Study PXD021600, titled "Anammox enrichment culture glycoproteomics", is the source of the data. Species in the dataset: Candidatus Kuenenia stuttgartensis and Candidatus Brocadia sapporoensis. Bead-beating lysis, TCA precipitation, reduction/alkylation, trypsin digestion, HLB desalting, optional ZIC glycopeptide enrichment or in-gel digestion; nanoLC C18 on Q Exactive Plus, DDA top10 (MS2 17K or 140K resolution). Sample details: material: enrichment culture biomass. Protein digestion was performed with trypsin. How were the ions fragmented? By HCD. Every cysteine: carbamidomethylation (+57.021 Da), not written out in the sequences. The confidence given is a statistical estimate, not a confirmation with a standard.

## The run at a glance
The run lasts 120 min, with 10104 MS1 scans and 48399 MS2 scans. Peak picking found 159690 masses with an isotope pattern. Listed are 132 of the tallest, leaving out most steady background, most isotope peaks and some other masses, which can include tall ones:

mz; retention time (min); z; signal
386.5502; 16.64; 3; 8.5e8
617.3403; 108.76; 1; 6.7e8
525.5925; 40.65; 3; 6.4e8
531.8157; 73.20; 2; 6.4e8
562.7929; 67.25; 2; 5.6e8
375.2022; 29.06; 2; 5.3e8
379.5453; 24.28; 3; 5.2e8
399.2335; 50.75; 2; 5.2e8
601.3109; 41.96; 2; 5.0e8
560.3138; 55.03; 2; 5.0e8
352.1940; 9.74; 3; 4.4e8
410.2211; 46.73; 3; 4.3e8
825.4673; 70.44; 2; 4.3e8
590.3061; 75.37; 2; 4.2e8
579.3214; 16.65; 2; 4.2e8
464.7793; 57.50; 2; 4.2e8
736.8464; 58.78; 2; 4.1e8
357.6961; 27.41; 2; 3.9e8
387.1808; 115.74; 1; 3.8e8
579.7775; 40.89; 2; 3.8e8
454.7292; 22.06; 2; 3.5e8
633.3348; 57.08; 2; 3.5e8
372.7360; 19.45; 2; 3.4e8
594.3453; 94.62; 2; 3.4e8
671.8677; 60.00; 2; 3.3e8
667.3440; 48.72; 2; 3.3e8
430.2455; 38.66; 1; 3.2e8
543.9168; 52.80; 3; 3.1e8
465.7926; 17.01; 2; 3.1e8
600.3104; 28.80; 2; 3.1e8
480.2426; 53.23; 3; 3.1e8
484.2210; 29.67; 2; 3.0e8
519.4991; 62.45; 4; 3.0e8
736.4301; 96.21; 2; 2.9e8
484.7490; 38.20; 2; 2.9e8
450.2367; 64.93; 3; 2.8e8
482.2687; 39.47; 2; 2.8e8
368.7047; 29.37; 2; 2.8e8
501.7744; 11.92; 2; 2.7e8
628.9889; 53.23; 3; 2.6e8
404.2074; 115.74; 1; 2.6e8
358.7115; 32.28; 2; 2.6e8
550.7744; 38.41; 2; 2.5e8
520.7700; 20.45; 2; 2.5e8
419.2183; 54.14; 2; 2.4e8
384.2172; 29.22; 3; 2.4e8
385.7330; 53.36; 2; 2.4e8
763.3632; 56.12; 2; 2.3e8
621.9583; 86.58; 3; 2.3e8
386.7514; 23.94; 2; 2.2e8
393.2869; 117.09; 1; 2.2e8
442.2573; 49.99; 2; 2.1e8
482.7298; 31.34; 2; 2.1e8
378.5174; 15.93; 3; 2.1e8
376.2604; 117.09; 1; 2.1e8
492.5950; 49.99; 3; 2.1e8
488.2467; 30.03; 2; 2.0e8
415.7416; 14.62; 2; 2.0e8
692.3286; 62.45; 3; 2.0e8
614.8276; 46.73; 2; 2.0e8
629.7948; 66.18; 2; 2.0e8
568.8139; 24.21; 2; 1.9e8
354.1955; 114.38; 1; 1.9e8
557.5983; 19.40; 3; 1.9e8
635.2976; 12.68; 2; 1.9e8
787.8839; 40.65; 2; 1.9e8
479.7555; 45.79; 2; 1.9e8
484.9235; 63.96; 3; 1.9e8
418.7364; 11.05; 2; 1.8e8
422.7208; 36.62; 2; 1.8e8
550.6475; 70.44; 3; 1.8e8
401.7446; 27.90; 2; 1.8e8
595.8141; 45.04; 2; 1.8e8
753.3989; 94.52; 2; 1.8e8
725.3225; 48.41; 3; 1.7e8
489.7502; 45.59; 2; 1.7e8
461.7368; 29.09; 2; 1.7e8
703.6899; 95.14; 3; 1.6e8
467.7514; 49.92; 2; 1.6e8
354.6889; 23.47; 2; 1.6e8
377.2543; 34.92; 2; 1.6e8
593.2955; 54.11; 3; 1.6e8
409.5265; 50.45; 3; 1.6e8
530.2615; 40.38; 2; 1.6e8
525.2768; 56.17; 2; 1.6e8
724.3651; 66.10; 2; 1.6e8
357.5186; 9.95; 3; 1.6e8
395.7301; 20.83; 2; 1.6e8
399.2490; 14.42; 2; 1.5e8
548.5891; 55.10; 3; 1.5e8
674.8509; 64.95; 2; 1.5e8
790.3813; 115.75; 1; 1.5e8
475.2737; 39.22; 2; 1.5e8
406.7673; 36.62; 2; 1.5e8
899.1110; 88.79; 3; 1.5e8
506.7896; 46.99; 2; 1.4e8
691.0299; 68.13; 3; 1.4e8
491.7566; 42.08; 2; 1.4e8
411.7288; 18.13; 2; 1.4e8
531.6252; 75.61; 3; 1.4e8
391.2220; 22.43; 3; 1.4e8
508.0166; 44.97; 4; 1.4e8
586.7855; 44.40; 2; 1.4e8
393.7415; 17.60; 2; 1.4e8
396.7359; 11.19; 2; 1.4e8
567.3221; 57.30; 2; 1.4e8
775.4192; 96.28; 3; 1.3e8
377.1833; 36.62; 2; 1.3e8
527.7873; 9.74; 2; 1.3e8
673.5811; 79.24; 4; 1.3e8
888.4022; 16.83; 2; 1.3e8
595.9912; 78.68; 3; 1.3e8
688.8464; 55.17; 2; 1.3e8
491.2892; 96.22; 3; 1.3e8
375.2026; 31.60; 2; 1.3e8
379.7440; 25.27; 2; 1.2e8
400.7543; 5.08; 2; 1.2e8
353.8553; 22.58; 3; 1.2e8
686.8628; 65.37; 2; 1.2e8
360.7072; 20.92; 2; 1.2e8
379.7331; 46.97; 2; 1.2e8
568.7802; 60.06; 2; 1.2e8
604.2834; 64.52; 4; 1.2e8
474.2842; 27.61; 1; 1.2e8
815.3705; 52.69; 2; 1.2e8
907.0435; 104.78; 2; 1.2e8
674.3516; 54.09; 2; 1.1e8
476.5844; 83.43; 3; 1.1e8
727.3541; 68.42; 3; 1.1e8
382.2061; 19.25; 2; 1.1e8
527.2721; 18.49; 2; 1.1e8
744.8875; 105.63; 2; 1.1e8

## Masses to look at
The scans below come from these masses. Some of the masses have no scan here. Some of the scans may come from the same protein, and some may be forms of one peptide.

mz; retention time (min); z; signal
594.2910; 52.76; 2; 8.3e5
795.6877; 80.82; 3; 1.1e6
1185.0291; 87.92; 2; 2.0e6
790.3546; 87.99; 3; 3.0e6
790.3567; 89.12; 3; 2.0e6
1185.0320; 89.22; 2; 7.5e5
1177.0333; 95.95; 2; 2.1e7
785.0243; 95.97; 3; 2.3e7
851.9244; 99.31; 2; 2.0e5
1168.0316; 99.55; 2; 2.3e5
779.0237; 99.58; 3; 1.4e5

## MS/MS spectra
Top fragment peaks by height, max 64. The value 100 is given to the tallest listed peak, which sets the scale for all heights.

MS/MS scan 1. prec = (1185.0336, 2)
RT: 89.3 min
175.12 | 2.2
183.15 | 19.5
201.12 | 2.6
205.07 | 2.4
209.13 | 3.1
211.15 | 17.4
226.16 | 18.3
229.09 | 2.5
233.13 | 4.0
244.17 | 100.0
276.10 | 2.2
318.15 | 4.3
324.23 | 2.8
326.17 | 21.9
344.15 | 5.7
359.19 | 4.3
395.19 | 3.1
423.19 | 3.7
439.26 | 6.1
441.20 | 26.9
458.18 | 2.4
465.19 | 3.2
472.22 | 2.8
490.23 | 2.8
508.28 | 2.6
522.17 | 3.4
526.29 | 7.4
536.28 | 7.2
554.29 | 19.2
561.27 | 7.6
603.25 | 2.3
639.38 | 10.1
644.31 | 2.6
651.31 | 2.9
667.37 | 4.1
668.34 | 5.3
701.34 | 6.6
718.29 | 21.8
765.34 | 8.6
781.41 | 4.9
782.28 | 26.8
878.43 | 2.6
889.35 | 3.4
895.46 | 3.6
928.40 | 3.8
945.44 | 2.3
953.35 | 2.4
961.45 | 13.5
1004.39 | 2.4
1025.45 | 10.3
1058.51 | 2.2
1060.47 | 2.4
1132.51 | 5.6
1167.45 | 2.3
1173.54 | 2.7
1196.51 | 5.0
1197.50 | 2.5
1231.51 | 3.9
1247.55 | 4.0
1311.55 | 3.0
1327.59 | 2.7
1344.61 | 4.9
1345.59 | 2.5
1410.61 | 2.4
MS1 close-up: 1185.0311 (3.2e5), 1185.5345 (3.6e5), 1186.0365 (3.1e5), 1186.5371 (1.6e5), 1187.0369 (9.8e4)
Match: LPLDDLNNYDGNPYGM[Oxidation]AMDPK
ID confidence: firm
Fragment matches: 244.17 is y2+, 359.19 is y3+, 490.23 is y4+, 561.27 is y5+, 765.34 is y7+, 928.40 is y8+, 1025.45 is y9+, 1196.51 is y11+, 1311.55 is y12+, 211.15 is b2+, 324.23 is b3+, 439.26 is b4+, 554.29 is b5+, 667.37 is b6+, 781.41 is b7+, 895.46 is b8+, 1058.51 is b9+, 1173.54 is b10+, 1344.61 is b12+, 226.16 is y2-H2O+, 472.22 is y4-H2O+, 644.31 is y6-CH4SO+, 961.45 is y9-CH4SO+, 1132.51 is y11-CH4SO+, 1247.55 is y12-CH4SO+, 1410.61 is y13-CH4SO+, 878.43 is b8-NH3+, 1327.59 is b12-NH3+, 183.15 is a2+, 526.29 is a5+, 639.38 is a6+, 205.07 is int GM[Oxidation], 229.09 is int NN, 276.10 is int GM[Oxidation]A, 318.15 is int PYG, 326.17 is int PLD, 344.15 is int LDD, 441.20 is int PLDD

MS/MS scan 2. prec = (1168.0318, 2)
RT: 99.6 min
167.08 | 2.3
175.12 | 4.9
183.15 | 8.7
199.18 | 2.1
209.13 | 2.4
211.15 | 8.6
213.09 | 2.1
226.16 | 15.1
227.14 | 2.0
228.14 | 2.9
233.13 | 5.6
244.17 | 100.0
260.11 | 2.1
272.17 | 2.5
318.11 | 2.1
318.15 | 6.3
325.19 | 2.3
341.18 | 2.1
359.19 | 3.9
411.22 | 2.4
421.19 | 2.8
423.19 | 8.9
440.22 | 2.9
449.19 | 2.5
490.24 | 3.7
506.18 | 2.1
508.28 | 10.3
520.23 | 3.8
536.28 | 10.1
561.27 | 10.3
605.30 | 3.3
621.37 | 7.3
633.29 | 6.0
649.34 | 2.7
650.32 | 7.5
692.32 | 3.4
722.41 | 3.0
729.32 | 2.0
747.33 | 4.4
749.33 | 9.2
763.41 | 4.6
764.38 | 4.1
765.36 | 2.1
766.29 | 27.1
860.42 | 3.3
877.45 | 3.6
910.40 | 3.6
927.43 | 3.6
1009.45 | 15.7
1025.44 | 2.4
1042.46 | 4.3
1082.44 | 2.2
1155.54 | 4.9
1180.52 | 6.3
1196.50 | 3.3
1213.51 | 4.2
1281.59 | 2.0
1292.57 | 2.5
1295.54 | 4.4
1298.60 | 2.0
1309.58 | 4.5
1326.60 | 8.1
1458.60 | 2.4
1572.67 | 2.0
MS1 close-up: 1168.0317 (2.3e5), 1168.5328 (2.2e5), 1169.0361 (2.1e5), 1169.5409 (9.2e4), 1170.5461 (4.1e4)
Match: LPLD[Dehydrated]DLNNYDGNPYGMAMDPK
ID confidence: tentative
Could also be: LPLDD[Dehydrated]LNNYDGNPYGMAMDPK, tentative
Same sequence; the site is what is uncertain.
Fragment matches (top candidate): 244.17 is y2+, 359.19 is y3+, 490.24 is y4+, 561.27 is y5+, 692.32 is y6+, 749.33 is y7+, 1009.45 is y9+, 1180.52 is y11+, 1295.54 is y12+, 1458.60 is y13+, 1572.67 is y14+, 211.15 is b2+, 536.28 is b5+, 763.41 is b7+, 877.45 is b8+, 1155.54 is b10+, 1326.60 is b12+, 226.16 is y2-H2O+, 227.14 is y2-NH3+, 341.18 is y3-H2O+, 860.42 is b8-NH3+, 1309.58 is b12-NH3+, 183.15 is a2+, 508.28 is a5+, 1298.60 is a12+, 213.09 is int DP, 228.14 is int LN, 260.11 is int GMA, 318.11 is int AMD, 318.15 is int PYG, 423.19 is int PLD[Dehydrated]D, 449.19 is int PYGM, 520.23 is int PYGMA, 650.32 is int PLD[Dehydrated]DLN

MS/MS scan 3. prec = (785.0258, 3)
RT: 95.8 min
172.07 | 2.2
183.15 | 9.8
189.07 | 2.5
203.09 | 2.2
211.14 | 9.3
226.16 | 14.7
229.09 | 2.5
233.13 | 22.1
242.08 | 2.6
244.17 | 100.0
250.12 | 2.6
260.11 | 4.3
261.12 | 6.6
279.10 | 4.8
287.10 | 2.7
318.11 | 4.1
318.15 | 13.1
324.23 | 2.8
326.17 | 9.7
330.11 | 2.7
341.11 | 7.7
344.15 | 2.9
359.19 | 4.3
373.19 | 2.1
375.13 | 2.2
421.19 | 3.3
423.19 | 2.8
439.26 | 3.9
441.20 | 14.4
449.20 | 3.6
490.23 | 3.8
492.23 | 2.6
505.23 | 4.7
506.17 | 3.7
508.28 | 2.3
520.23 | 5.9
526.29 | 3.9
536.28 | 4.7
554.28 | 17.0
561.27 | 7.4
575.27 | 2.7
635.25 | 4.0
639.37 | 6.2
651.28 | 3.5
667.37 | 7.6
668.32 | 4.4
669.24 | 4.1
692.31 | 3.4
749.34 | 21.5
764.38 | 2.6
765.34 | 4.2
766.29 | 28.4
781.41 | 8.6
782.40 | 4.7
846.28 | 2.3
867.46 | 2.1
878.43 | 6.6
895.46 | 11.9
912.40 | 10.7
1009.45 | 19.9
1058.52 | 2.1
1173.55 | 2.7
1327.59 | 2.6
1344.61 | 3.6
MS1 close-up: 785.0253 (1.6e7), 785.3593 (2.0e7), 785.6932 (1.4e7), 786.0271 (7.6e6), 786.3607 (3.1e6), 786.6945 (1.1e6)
Against scan 1, this peptide measures about 16.00 Da lighter. Recurring here: scan 1's b8+, b9+, b10+, b12+, y2+, y3+, y4+ and y5+. Moved by the same mass: that scan's y7+ to 749.34, y8+ to 912.40, y9+ to 1009.45.
Match: LPLDDLNNYDGNPYGMAMDPK
ID confidence: firm
Fragment matches: 244.17 is y2+, 359.19 is y3+, 490.23 is y4+, 561.27 is y5+, 749.34 is y7+, 912.40 is y8+, 1009.45 is y9+, 505.23 is y9++, 211.14 is b2+, 324.23 is b3+, 439.26 is b4+, 554.28 is b5+, 667.37 is b6+, 781.41 is b7+, 895.46 is b8+, 1058.52 is b9+, 1173.55 is b10+, 1344.61 is b12+, 226.16 is y2-H2O+, 536.28 is b5-H2O+, 764.38 is b7-NH3+, 878.43 is b8-NH3+, 1327.59 is b12-NH3+, 183.15 is a2+, 526.29 is a5+, 639.37 is a6+, 867.46 is a8+, 172.07 is int GN, 189.07 is int GM, 203.09 is int MA, 229.09 is int NN, 233.13 is int PY-CO, 260.11 is int GMA, 261.12 is int PY, 279.10 is int YD, 287.10 is int DGN, 318.11 is int AMD, 318.15 is int PYG, 326.17 is int PLD, 344.15 is int LDD, 441.20 is int PLDD, 520.23 is int PYGMA, 668.32 is int PLDDLN

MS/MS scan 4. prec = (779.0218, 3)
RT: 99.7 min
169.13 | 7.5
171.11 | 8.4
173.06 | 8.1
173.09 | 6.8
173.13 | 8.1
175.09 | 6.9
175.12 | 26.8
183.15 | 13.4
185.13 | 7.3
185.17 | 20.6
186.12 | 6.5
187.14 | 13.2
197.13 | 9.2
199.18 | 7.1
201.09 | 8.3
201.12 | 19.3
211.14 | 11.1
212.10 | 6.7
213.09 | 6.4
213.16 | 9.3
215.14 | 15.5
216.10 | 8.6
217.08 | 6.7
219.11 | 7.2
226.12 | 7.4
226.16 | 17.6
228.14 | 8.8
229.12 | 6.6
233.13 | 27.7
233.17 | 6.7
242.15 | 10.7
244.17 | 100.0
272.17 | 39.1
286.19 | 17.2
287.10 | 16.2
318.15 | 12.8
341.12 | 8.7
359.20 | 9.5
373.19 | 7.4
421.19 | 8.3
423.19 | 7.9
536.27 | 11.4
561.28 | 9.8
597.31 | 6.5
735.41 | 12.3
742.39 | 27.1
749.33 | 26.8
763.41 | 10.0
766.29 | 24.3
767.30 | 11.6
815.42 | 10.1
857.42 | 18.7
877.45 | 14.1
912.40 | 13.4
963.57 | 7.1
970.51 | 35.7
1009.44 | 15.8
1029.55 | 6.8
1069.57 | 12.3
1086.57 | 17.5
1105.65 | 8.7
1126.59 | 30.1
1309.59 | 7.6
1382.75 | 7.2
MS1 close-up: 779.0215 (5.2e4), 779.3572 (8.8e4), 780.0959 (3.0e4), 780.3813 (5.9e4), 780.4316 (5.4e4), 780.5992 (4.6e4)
Match: LPLD[Dehydrated]DLNNYDGNPYGMAMDPK
ID confidence: tentative
Could also be: LPLDD[Dehydrated]LNNYDGNPYGMAMDPK, tentative
Same sequence; the site is what is uncertain.
Fragment matches (top candidate): 244.17 is y2+, 359.20 is y3+, 561.28 is y5+, 749.33 is y7+, 912.40 is y8+, 1009.44 is y9+, 211.14 is b2+, 536.27 is b5+, 763.41 is b7+, 877.45 is b8+, 226.16 is y2-H2O+, 1309.59 is b12-NH3+, 183.15 is a2+, 735.41 is a7+, 287.10 is int DGN, 318.15 is int PYG, 423.19 is int PLD[Dehydrated]D

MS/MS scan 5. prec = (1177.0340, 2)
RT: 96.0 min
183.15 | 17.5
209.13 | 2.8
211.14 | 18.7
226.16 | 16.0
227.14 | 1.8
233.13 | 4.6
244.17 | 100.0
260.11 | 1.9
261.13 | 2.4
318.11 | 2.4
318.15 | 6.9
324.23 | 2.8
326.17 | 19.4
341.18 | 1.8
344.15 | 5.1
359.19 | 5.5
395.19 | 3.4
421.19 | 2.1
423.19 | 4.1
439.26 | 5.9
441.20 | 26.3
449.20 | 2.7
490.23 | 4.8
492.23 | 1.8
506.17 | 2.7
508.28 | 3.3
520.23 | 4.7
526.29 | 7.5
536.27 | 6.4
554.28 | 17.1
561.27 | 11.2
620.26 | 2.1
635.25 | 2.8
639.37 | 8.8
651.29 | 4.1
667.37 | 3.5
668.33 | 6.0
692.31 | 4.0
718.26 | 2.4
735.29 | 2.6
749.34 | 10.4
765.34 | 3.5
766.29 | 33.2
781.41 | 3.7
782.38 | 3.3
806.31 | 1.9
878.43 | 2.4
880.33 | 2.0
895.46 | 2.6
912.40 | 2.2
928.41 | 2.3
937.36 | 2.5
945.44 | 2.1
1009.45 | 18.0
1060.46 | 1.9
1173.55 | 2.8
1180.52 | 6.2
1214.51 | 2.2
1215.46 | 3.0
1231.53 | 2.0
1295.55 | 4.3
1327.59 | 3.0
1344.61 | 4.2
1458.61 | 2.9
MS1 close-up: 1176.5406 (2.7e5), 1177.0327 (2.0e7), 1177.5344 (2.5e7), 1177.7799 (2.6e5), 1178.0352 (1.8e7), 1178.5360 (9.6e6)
The same neutral mass as scan 3, at another charge and at about the same time. The peaks in common include scan 3's b12+, y2+, y3+, y4+, y5+, y7+, y8+ and y9+.
Match: LPLDDLNNYDGNPYGMAMDPK
ID confidence: firm
Fragment matches: 244.17 is y2+, 359.19 is y3+, 490.23 is y4+, 561.27 is y5+, 692.31 is y6+, 749.34 is y7+, 912.40 is y8+, 1009.45 is y9+, 1180.52 is y11+, 1295.55 is y12+, 1458.61 is y13+, 211.14 is b2+, 324.23 is b3+, 439.26 is b4+, 554.28 is b5+, 667.37 is b6+, 781.41 is b7+, 895.46 is b8+, 1173.55 is b10+, 1344.61 is b12+, 226.16 is y2-H2O+, 227.14 is y2-NH3+, 341.18 is y3-H2O+, 536.27 is b5-H2O+, 878.43 is b8-NH3+, 1327.59 is b12-NH3+, 183.15 is a2+, 526.29 is a5+, 639.37 is a6+, 233.13 is int PY-CO, 260.11 is int GMA, 261.13 is int PY, 318.11 is int AMD, 318.15 is int PYG, 326.17 is int PLD, 344.15 is int LDD, 441.20 is int PLDD, 520.23 is int PYGMA, 668.33 is int PLDDLN

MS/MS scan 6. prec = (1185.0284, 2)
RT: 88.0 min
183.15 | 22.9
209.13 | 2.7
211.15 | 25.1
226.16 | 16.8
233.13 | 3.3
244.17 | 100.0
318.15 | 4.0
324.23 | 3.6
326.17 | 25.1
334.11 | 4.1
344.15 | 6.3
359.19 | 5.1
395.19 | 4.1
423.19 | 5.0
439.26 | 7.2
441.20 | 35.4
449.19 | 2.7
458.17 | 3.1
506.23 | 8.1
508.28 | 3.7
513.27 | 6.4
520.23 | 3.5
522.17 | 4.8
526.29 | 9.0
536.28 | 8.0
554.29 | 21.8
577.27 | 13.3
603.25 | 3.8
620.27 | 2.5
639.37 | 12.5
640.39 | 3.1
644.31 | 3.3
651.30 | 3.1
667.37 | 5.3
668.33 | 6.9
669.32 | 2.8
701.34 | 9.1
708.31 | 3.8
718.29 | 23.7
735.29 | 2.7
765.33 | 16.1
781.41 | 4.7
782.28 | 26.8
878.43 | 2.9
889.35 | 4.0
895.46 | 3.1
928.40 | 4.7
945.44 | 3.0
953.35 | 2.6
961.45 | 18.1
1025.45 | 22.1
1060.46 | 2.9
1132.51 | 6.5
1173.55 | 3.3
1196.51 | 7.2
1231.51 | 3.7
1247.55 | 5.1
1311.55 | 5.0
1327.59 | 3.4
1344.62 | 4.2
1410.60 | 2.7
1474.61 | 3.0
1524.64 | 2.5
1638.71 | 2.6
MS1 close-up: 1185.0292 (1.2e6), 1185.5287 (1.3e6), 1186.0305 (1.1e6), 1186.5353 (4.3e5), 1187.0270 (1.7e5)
Same precursor as scan 1. A modification may sit on another residue here, which would move the fragments between the two sites. The peaks in common include that scan's b12+, y2+, y3+, y7+, y8+, y9+, y11+ and y12+.
Match: LPLDDLNNYDGNPYGMAM[Oxidation]DPK
ID confidence: firm
Fragment matches: 244.17 is y2+, 359.19 is y3+, 506.23 is y4+, 577.27 is y5+, 708.31 is y6+, 765.33 is y7+, 928.40 is y8+, 1025.45 is y9+, 1196.51 is y11+, 1311.55 is y12+, 1474.61 is y13+, 211.15 is b2+, 324.23 is b3+, 439.26 is b4+, 554.29 is b5+, 667.37 is b6+, 781.41 is b7+, 895.46 is b8+, 1173.55 is b10+, 1344.62 is b12+, 226.16 is y2-H2O+, 513.27 is y5-CH4SO+, 644.31 is y6-CH4SO+, 701.34 is y7-CH4SO+, 961.45 is y9-CH4SO+, 1132.51 is y11-CH4SO+, 1247.55 is y12-CH4SO+, 1410.60 is y13-CH4SO+, 1524.64 is y14-CH4SO+, 536.28 is b5-H2O+, 878.43 is b8-NH3+, 1327.59 is b12-NH3+, 183.15 is a2+, 526.29 is a5+, 639.37 is a6+, 318.15 is int PYG, 326.17 is int PLD, 334.11 is int AM[Oxidation]D, 344.15 is int LDD, 441.20 is int PLDD, 449.19 is int PYGM, 520.23 is int PYGMA, 668.33 is int PLDDLN

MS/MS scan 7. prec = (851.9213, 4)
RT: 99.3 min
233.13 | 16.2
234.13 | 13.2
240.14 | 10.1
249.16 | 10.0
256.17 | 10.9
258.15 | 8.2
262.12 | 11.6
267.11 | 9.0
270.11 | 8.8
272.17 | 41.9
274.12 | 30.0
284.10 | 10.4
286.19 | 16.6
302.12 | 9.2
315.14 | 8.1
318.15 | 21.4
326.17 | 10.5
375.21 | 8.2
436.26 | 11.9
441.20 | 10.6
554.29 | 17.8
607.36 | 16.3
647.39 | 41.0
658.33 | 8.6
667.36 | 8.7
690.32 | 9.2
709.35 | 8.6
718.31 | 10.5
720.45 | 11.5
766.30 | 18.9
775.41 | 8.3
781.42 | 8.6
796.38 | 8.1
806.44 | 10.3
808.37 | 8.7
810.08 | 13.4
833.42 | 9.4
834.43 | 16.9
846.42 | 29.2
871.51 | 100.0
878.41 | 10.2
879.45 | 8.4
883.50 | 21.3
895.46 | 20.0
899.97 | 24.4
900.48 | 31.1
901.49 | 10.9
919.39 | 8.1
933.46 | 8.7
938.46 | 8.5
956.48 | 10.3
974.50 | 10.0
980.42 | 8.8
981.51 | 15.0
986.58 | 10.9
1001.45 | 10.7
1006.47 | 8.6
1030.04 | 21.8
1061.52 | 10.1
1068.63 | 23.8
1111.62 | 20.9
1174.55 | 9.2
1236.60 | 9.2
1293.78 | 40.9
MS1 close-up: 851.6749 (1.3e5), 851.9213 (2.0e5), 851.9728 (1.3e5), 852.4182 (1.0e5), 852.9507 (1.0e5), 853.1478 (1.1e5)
Match: LPLDDLNNYDGNPYGMAMDPKGKYLYIGVR via the M+2 peak
ID confidence: tentative
Could also be: LPLDDLNNYDGN[Deamidated]PYGMAMDPKGKYLYIGVR via the M+1 peak, speculative
The extra dalton could be deamidation or an isotope peak.
Fragment matches (top candidate): 607.36 is y5+, 720.45 is y6+, 883.50 is y7+, 1068.63 is y9+, 1293.78 is y11+, 647.39 is y11++, 899.97 is y16++, 981.51 is y17++, 1030.04 is y18++, 554.29 is b5+, 667.36 is b6+, 781.42 is b7+, 895.46 is b8+, 318.15 is int PYG, 326.17 is int PLD, 441.20 is int PLDD, 900.48 is y16++ iso1

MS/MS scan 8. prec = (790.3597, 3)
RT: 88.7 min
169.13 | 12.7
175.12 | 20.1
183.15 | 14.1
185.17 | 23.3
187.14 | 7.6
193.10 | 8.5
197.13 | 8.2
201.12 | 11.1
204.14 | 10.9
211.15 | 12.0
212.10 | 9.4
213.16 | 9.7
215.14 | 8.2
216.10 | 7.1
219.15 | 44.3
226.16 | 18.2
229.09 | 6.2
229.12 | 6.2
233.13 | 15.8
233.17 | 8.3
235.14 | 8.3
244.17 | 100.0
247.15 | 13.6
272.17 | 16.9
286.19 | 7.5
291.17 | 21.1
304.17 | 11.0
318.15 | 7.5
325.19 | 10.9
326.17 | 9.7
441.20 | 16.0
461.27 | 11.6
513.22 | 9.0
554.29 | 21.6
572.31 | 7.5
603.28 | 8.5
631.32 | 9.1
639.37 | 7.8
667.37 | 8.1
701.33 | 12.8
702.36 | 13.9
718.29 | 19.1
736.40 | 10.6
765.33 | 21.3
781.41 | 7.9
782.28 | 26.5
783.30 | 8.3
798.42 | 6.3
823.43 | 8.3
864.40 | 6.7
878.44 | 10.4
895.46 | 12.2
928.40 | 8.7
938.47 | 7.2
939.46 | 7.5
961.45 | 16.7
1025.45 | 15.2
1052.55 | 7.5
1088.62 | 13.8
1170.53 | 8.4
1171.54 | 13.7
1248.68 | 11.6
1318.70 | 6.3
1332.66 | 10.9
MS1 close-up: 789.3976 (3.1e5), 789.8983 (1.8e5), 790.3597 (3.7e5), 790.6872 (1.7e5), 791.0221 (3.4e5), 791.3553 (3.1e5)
Match: LPLDDLNNYDGNPYGM[Oxidation]AMDPK
ID confidence: tentative
Could also be: LPLDDLNNYDGNPYGMAM[Oxidation]DPK, tentative
Same sequence; the site is what is uncertain.
Fragment matches (top candidate): 244.17 is y2+, 765.33 is y7+, 928.40 is y8+, 1025.45 is y9+, 513.22 is y9++, 211.15 is b2+, 554.29 is b5+, 667.37 is b6+, 781.41 is b7+, 895.46 is b8+, 226.16 is y2-H2O+, 701.33 is y7-CH4SO+, 864.40 is y8-CH4SO+, 961.45 is y9-CH4SO+, 878.44 is b8-NH3+, 183.15 is a2+, 639.37 is a6+, 318.15 is int PYG, 326.17 is int PLD, 441.20 is int PLDD

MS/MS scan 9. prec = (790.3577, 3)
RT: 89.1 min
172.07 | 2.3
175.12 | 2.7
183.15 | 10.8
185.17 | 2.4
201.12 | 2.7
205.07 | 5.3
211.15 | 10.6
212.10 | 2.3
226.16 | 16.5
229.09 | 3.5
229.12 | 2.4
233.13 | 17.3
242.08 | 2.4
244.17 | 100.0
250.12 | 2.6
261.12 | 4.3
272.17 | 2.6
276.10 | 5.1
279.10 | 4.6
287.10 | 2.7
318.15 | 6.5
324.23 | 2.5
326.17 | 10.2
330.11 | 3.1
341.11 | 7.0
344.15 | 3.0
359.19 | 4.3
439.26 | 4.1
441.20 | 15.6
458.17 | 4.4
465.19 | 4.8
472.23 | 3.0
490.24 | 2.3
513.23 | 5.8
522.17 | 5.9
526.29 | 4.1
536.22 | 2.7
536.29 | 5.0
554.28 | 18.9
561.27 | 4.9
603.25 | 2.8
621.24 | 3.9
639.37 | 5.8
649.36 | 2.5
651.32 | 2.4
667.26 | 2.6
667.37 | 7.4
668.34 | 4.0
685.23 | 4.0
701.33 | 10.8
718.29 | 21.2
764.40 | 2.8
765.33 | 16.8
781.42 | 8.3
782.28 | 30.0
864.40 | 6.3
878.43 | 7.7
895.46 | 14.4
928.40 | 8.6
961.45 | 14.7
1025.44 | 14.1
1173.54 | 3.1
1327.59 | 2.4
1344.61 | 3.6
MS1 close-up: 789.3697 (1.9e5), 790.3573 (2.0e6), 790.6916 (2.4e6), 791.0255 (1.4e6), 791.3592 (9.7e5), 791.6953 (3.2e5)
Same neutral mass as scan 1, at another charge and at about the same time. Shared peaks include that scan's b12+, y2+, y3+, y4+, y5+, y7+, y8+ and y9+.
Match: LPLDDLNNYDGNPYGM[Oxidation]AMDPK
ID confidence: firm
Fragment matches: 244.17 is y2+, 359.19 is y3+, 490.24 is y4+, 561.27 is y5+, 765.33 is y7+, 928.40 is y8+, 1025.44 is y9+, 513.23 is y9++, 211.15 is b2+, 324.23 is b3+, 439.26 is b4+, 554.28 is b5+, 667.37 is b6+, 781.42 is b7+, 895.46 is b8+, 1173.54 is b10+, 1344.61 is b12+, 226.16 is y2-H2O+, 472.23 is y4-H2O+, 701.33 is y7-CH4SO+, 864.40 is y8-CH4SO+, 961.45 is y9-CH4SO+, 649.36 is b6-H2O+, 878.43 is b8-NH3+, 1327.59 is b12-NH3+, 183.15 is a2+, 526.29 is a5+, 639.37 is a6+, 172.07 is int GN, 201.12 is int LD-CO, 205.07 is int GM[Oxidation], 212.10 is int NP, 229.09 is int NN, 229.12 is int LD, 233.13 is int PY-CO, 261.12 is int PY, 276.10 is int GM[Oxidation]A, 279.10 is int YD, 287.10 is int DGN, 318.15 is int PYG, 326.17 is int PLD, 344.15 is int LDD, 441.20 is int PLDD, 536.22 is int PYGM[Oxidation]A, 667.26 is int PYGM[Oxidation]AM

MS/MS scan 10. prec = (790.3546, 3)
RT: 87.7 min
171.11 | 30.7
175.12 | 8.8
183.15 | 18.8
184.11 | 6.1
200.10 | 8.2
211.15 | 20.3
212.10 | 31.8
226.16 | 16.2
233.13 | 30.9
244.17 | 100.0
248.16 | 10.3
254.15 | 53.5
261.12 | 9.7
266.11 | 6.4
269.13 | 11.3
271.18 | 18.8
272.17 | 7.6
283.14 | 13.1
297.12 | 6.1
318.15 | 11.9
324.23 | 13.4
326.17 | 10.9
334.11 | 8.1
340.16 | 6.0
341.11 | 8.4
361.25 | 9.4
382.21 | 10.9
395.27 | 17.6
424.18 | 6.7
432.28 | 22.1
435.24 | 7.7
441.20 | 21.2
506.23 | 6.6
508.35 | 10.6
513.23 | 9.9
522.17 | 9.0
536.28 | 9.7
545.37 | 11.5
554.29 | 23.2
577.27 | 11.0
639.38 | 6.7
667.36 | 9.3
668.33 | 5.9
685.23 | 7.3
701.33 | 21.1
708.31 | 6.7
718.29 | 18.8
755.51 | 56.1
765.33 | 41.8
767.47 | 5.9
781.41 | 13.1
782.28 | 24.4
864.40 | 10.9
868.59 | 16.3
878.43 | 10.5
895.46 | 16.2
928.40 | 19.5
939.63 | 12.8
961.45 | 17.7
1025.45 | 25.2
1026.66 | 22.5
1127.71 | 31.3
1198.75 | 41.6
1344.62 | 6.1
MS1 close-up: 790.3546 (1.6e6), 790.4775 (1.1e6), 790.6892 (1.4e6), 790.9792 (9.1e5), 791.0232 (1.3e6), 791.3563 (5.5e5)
The same neutral mass as scan 6, at another charge and at about the same time. Recurring here: that scan's b12+, y2+, y4+, y5+, y6+, y7+, y8+ and y9+.
Match: LPLDDLNNYDGNPYGMAM[Oxidation]DPK
ID confidence: firm
Fragment matches: 244.17 is y2+, 506.23 is y4+, 577.27 is y5+, 708.31 is y6+, 765.33 is y7+, 928.40 is y8+, 1025.45 is y9+, 513.23 is y9++, 211.15 is b2+, 324.23 is b3+, 554.29 is b5+, 667.36 is b6+, 781.41 is b7+, 895.46 is b8+, 1344.62 is b12+, 226.16 is y2-H2O+, 701.33 is y7-CH4SO+, 864.40 is y8-CH4SO+, 961.45 is y9-CH4SO+, 536.28 is b5-H2O+, 878.43 is b8-NH3+, 183.15 is a2+, 639.38 is a6+, 269.13 is int GNP, 318.15 is int PYG, 326.17 is int PLD, 334.11 is int AM[Oxidation]D, 441.20 is int PLDD, 668.33 is int PLDDLN

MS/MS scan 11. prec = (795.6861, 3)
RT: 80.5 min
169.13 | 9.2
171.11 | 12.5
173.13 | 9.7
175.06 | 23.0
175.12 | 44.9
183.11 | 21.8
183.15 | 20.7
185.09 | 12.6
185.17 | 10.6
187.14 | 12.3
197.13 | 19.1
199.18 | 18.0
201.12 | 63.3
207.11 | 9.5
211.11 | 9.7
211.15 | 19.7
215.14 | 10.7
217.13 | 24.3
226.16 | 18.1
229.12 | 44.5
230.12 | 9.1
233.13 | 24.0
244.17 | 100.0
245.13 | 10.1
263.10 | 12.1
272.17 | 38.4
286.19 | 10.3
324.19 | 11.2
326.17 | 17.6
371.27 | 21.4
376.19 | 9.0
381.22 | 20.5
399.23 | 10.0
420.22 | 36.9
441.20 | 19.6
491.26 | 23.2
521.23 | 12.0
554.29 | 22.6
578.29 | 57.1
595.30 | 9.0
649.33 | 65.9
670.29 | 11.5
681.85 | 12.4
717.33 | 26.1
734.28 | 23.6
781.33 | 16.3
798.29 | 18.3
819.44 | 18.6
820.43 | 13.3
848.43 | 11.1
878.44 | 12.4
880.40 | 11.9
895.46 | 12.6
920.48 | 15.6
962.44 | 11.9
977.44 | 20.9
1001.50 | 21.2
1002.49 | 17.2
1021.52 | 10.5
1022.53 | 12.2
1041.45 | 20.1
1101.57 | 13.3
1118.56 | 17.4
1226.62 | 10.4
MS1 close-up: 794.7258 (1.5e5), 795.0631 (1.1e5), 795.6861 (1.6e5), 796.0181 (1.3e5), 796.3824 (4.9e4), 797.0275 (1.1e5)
Relative to scan 1, this peptide measures about 15.98 Da heavier. Shared peaks include scan 1's b2+, b5+, b8+ and y2+. Moved by the same mass: that scan's y7+ to 781.33, y9+ to 1041.45.
Match: LPLDDLNNYDGNPYGM[Oxidation]AM[Oxidation]DPK
ID confidence: good
Fragment matches: 244.17 is y2+, 781.33 is y7+, 1041.45 is y9+, 521.23 is y9++, 211.15 is b2+, 554.29 is b5+, 895.46 is b8+, 226.16 is y2-H2O+, 717.33 is y7-CH4SO+, 977.44 is y9-CH4SO+, 878.44 is b8-NH3+, 183.15 is a2+

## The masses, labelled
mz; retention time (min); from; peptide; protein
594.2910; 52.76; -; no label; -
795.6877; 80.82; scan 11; LPLDDLNNYDGNPYGM[Oxidation]AM[Oxidation]DPK; kuste2859
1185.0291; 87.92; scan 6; LPLDDLNNYDGNPYGMAM[Oxidation]DPK; kuste2859
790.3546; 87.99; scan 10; LPLDDLNNYDGNPYGMAM[Oxidation]DPK; kuste2859
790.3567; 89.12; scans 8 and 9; LPLDDLNNYDGNPYGM[Oxidation]AMDPK; kuste2859
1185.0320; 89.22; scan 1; LPLDDLNNYDGNPYGM[Oxidation]AMDPK; kuste2859
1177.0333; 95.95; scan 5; LPLDDLNNYDGNPYGMAMDPK; kuste2859
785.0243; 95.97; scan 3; LPLDDLNNYDGNPYGMAMDPK; kuste2859
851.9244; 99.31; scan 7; LPLDDLNNYDGNPYGMAMDPKGKYLYIGVR via the M+2 peak (uncertain); kuste2859, if the peptide is right
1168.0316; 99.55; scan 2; LPLD[Dehydrated]DLNNYDGNPYGMAMDPK (site uncertain); kuste2859
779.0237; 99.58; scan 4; LPLD[Dehydrated]DLNNYDGNPYGMAMDPK (site uncertain); kuste2859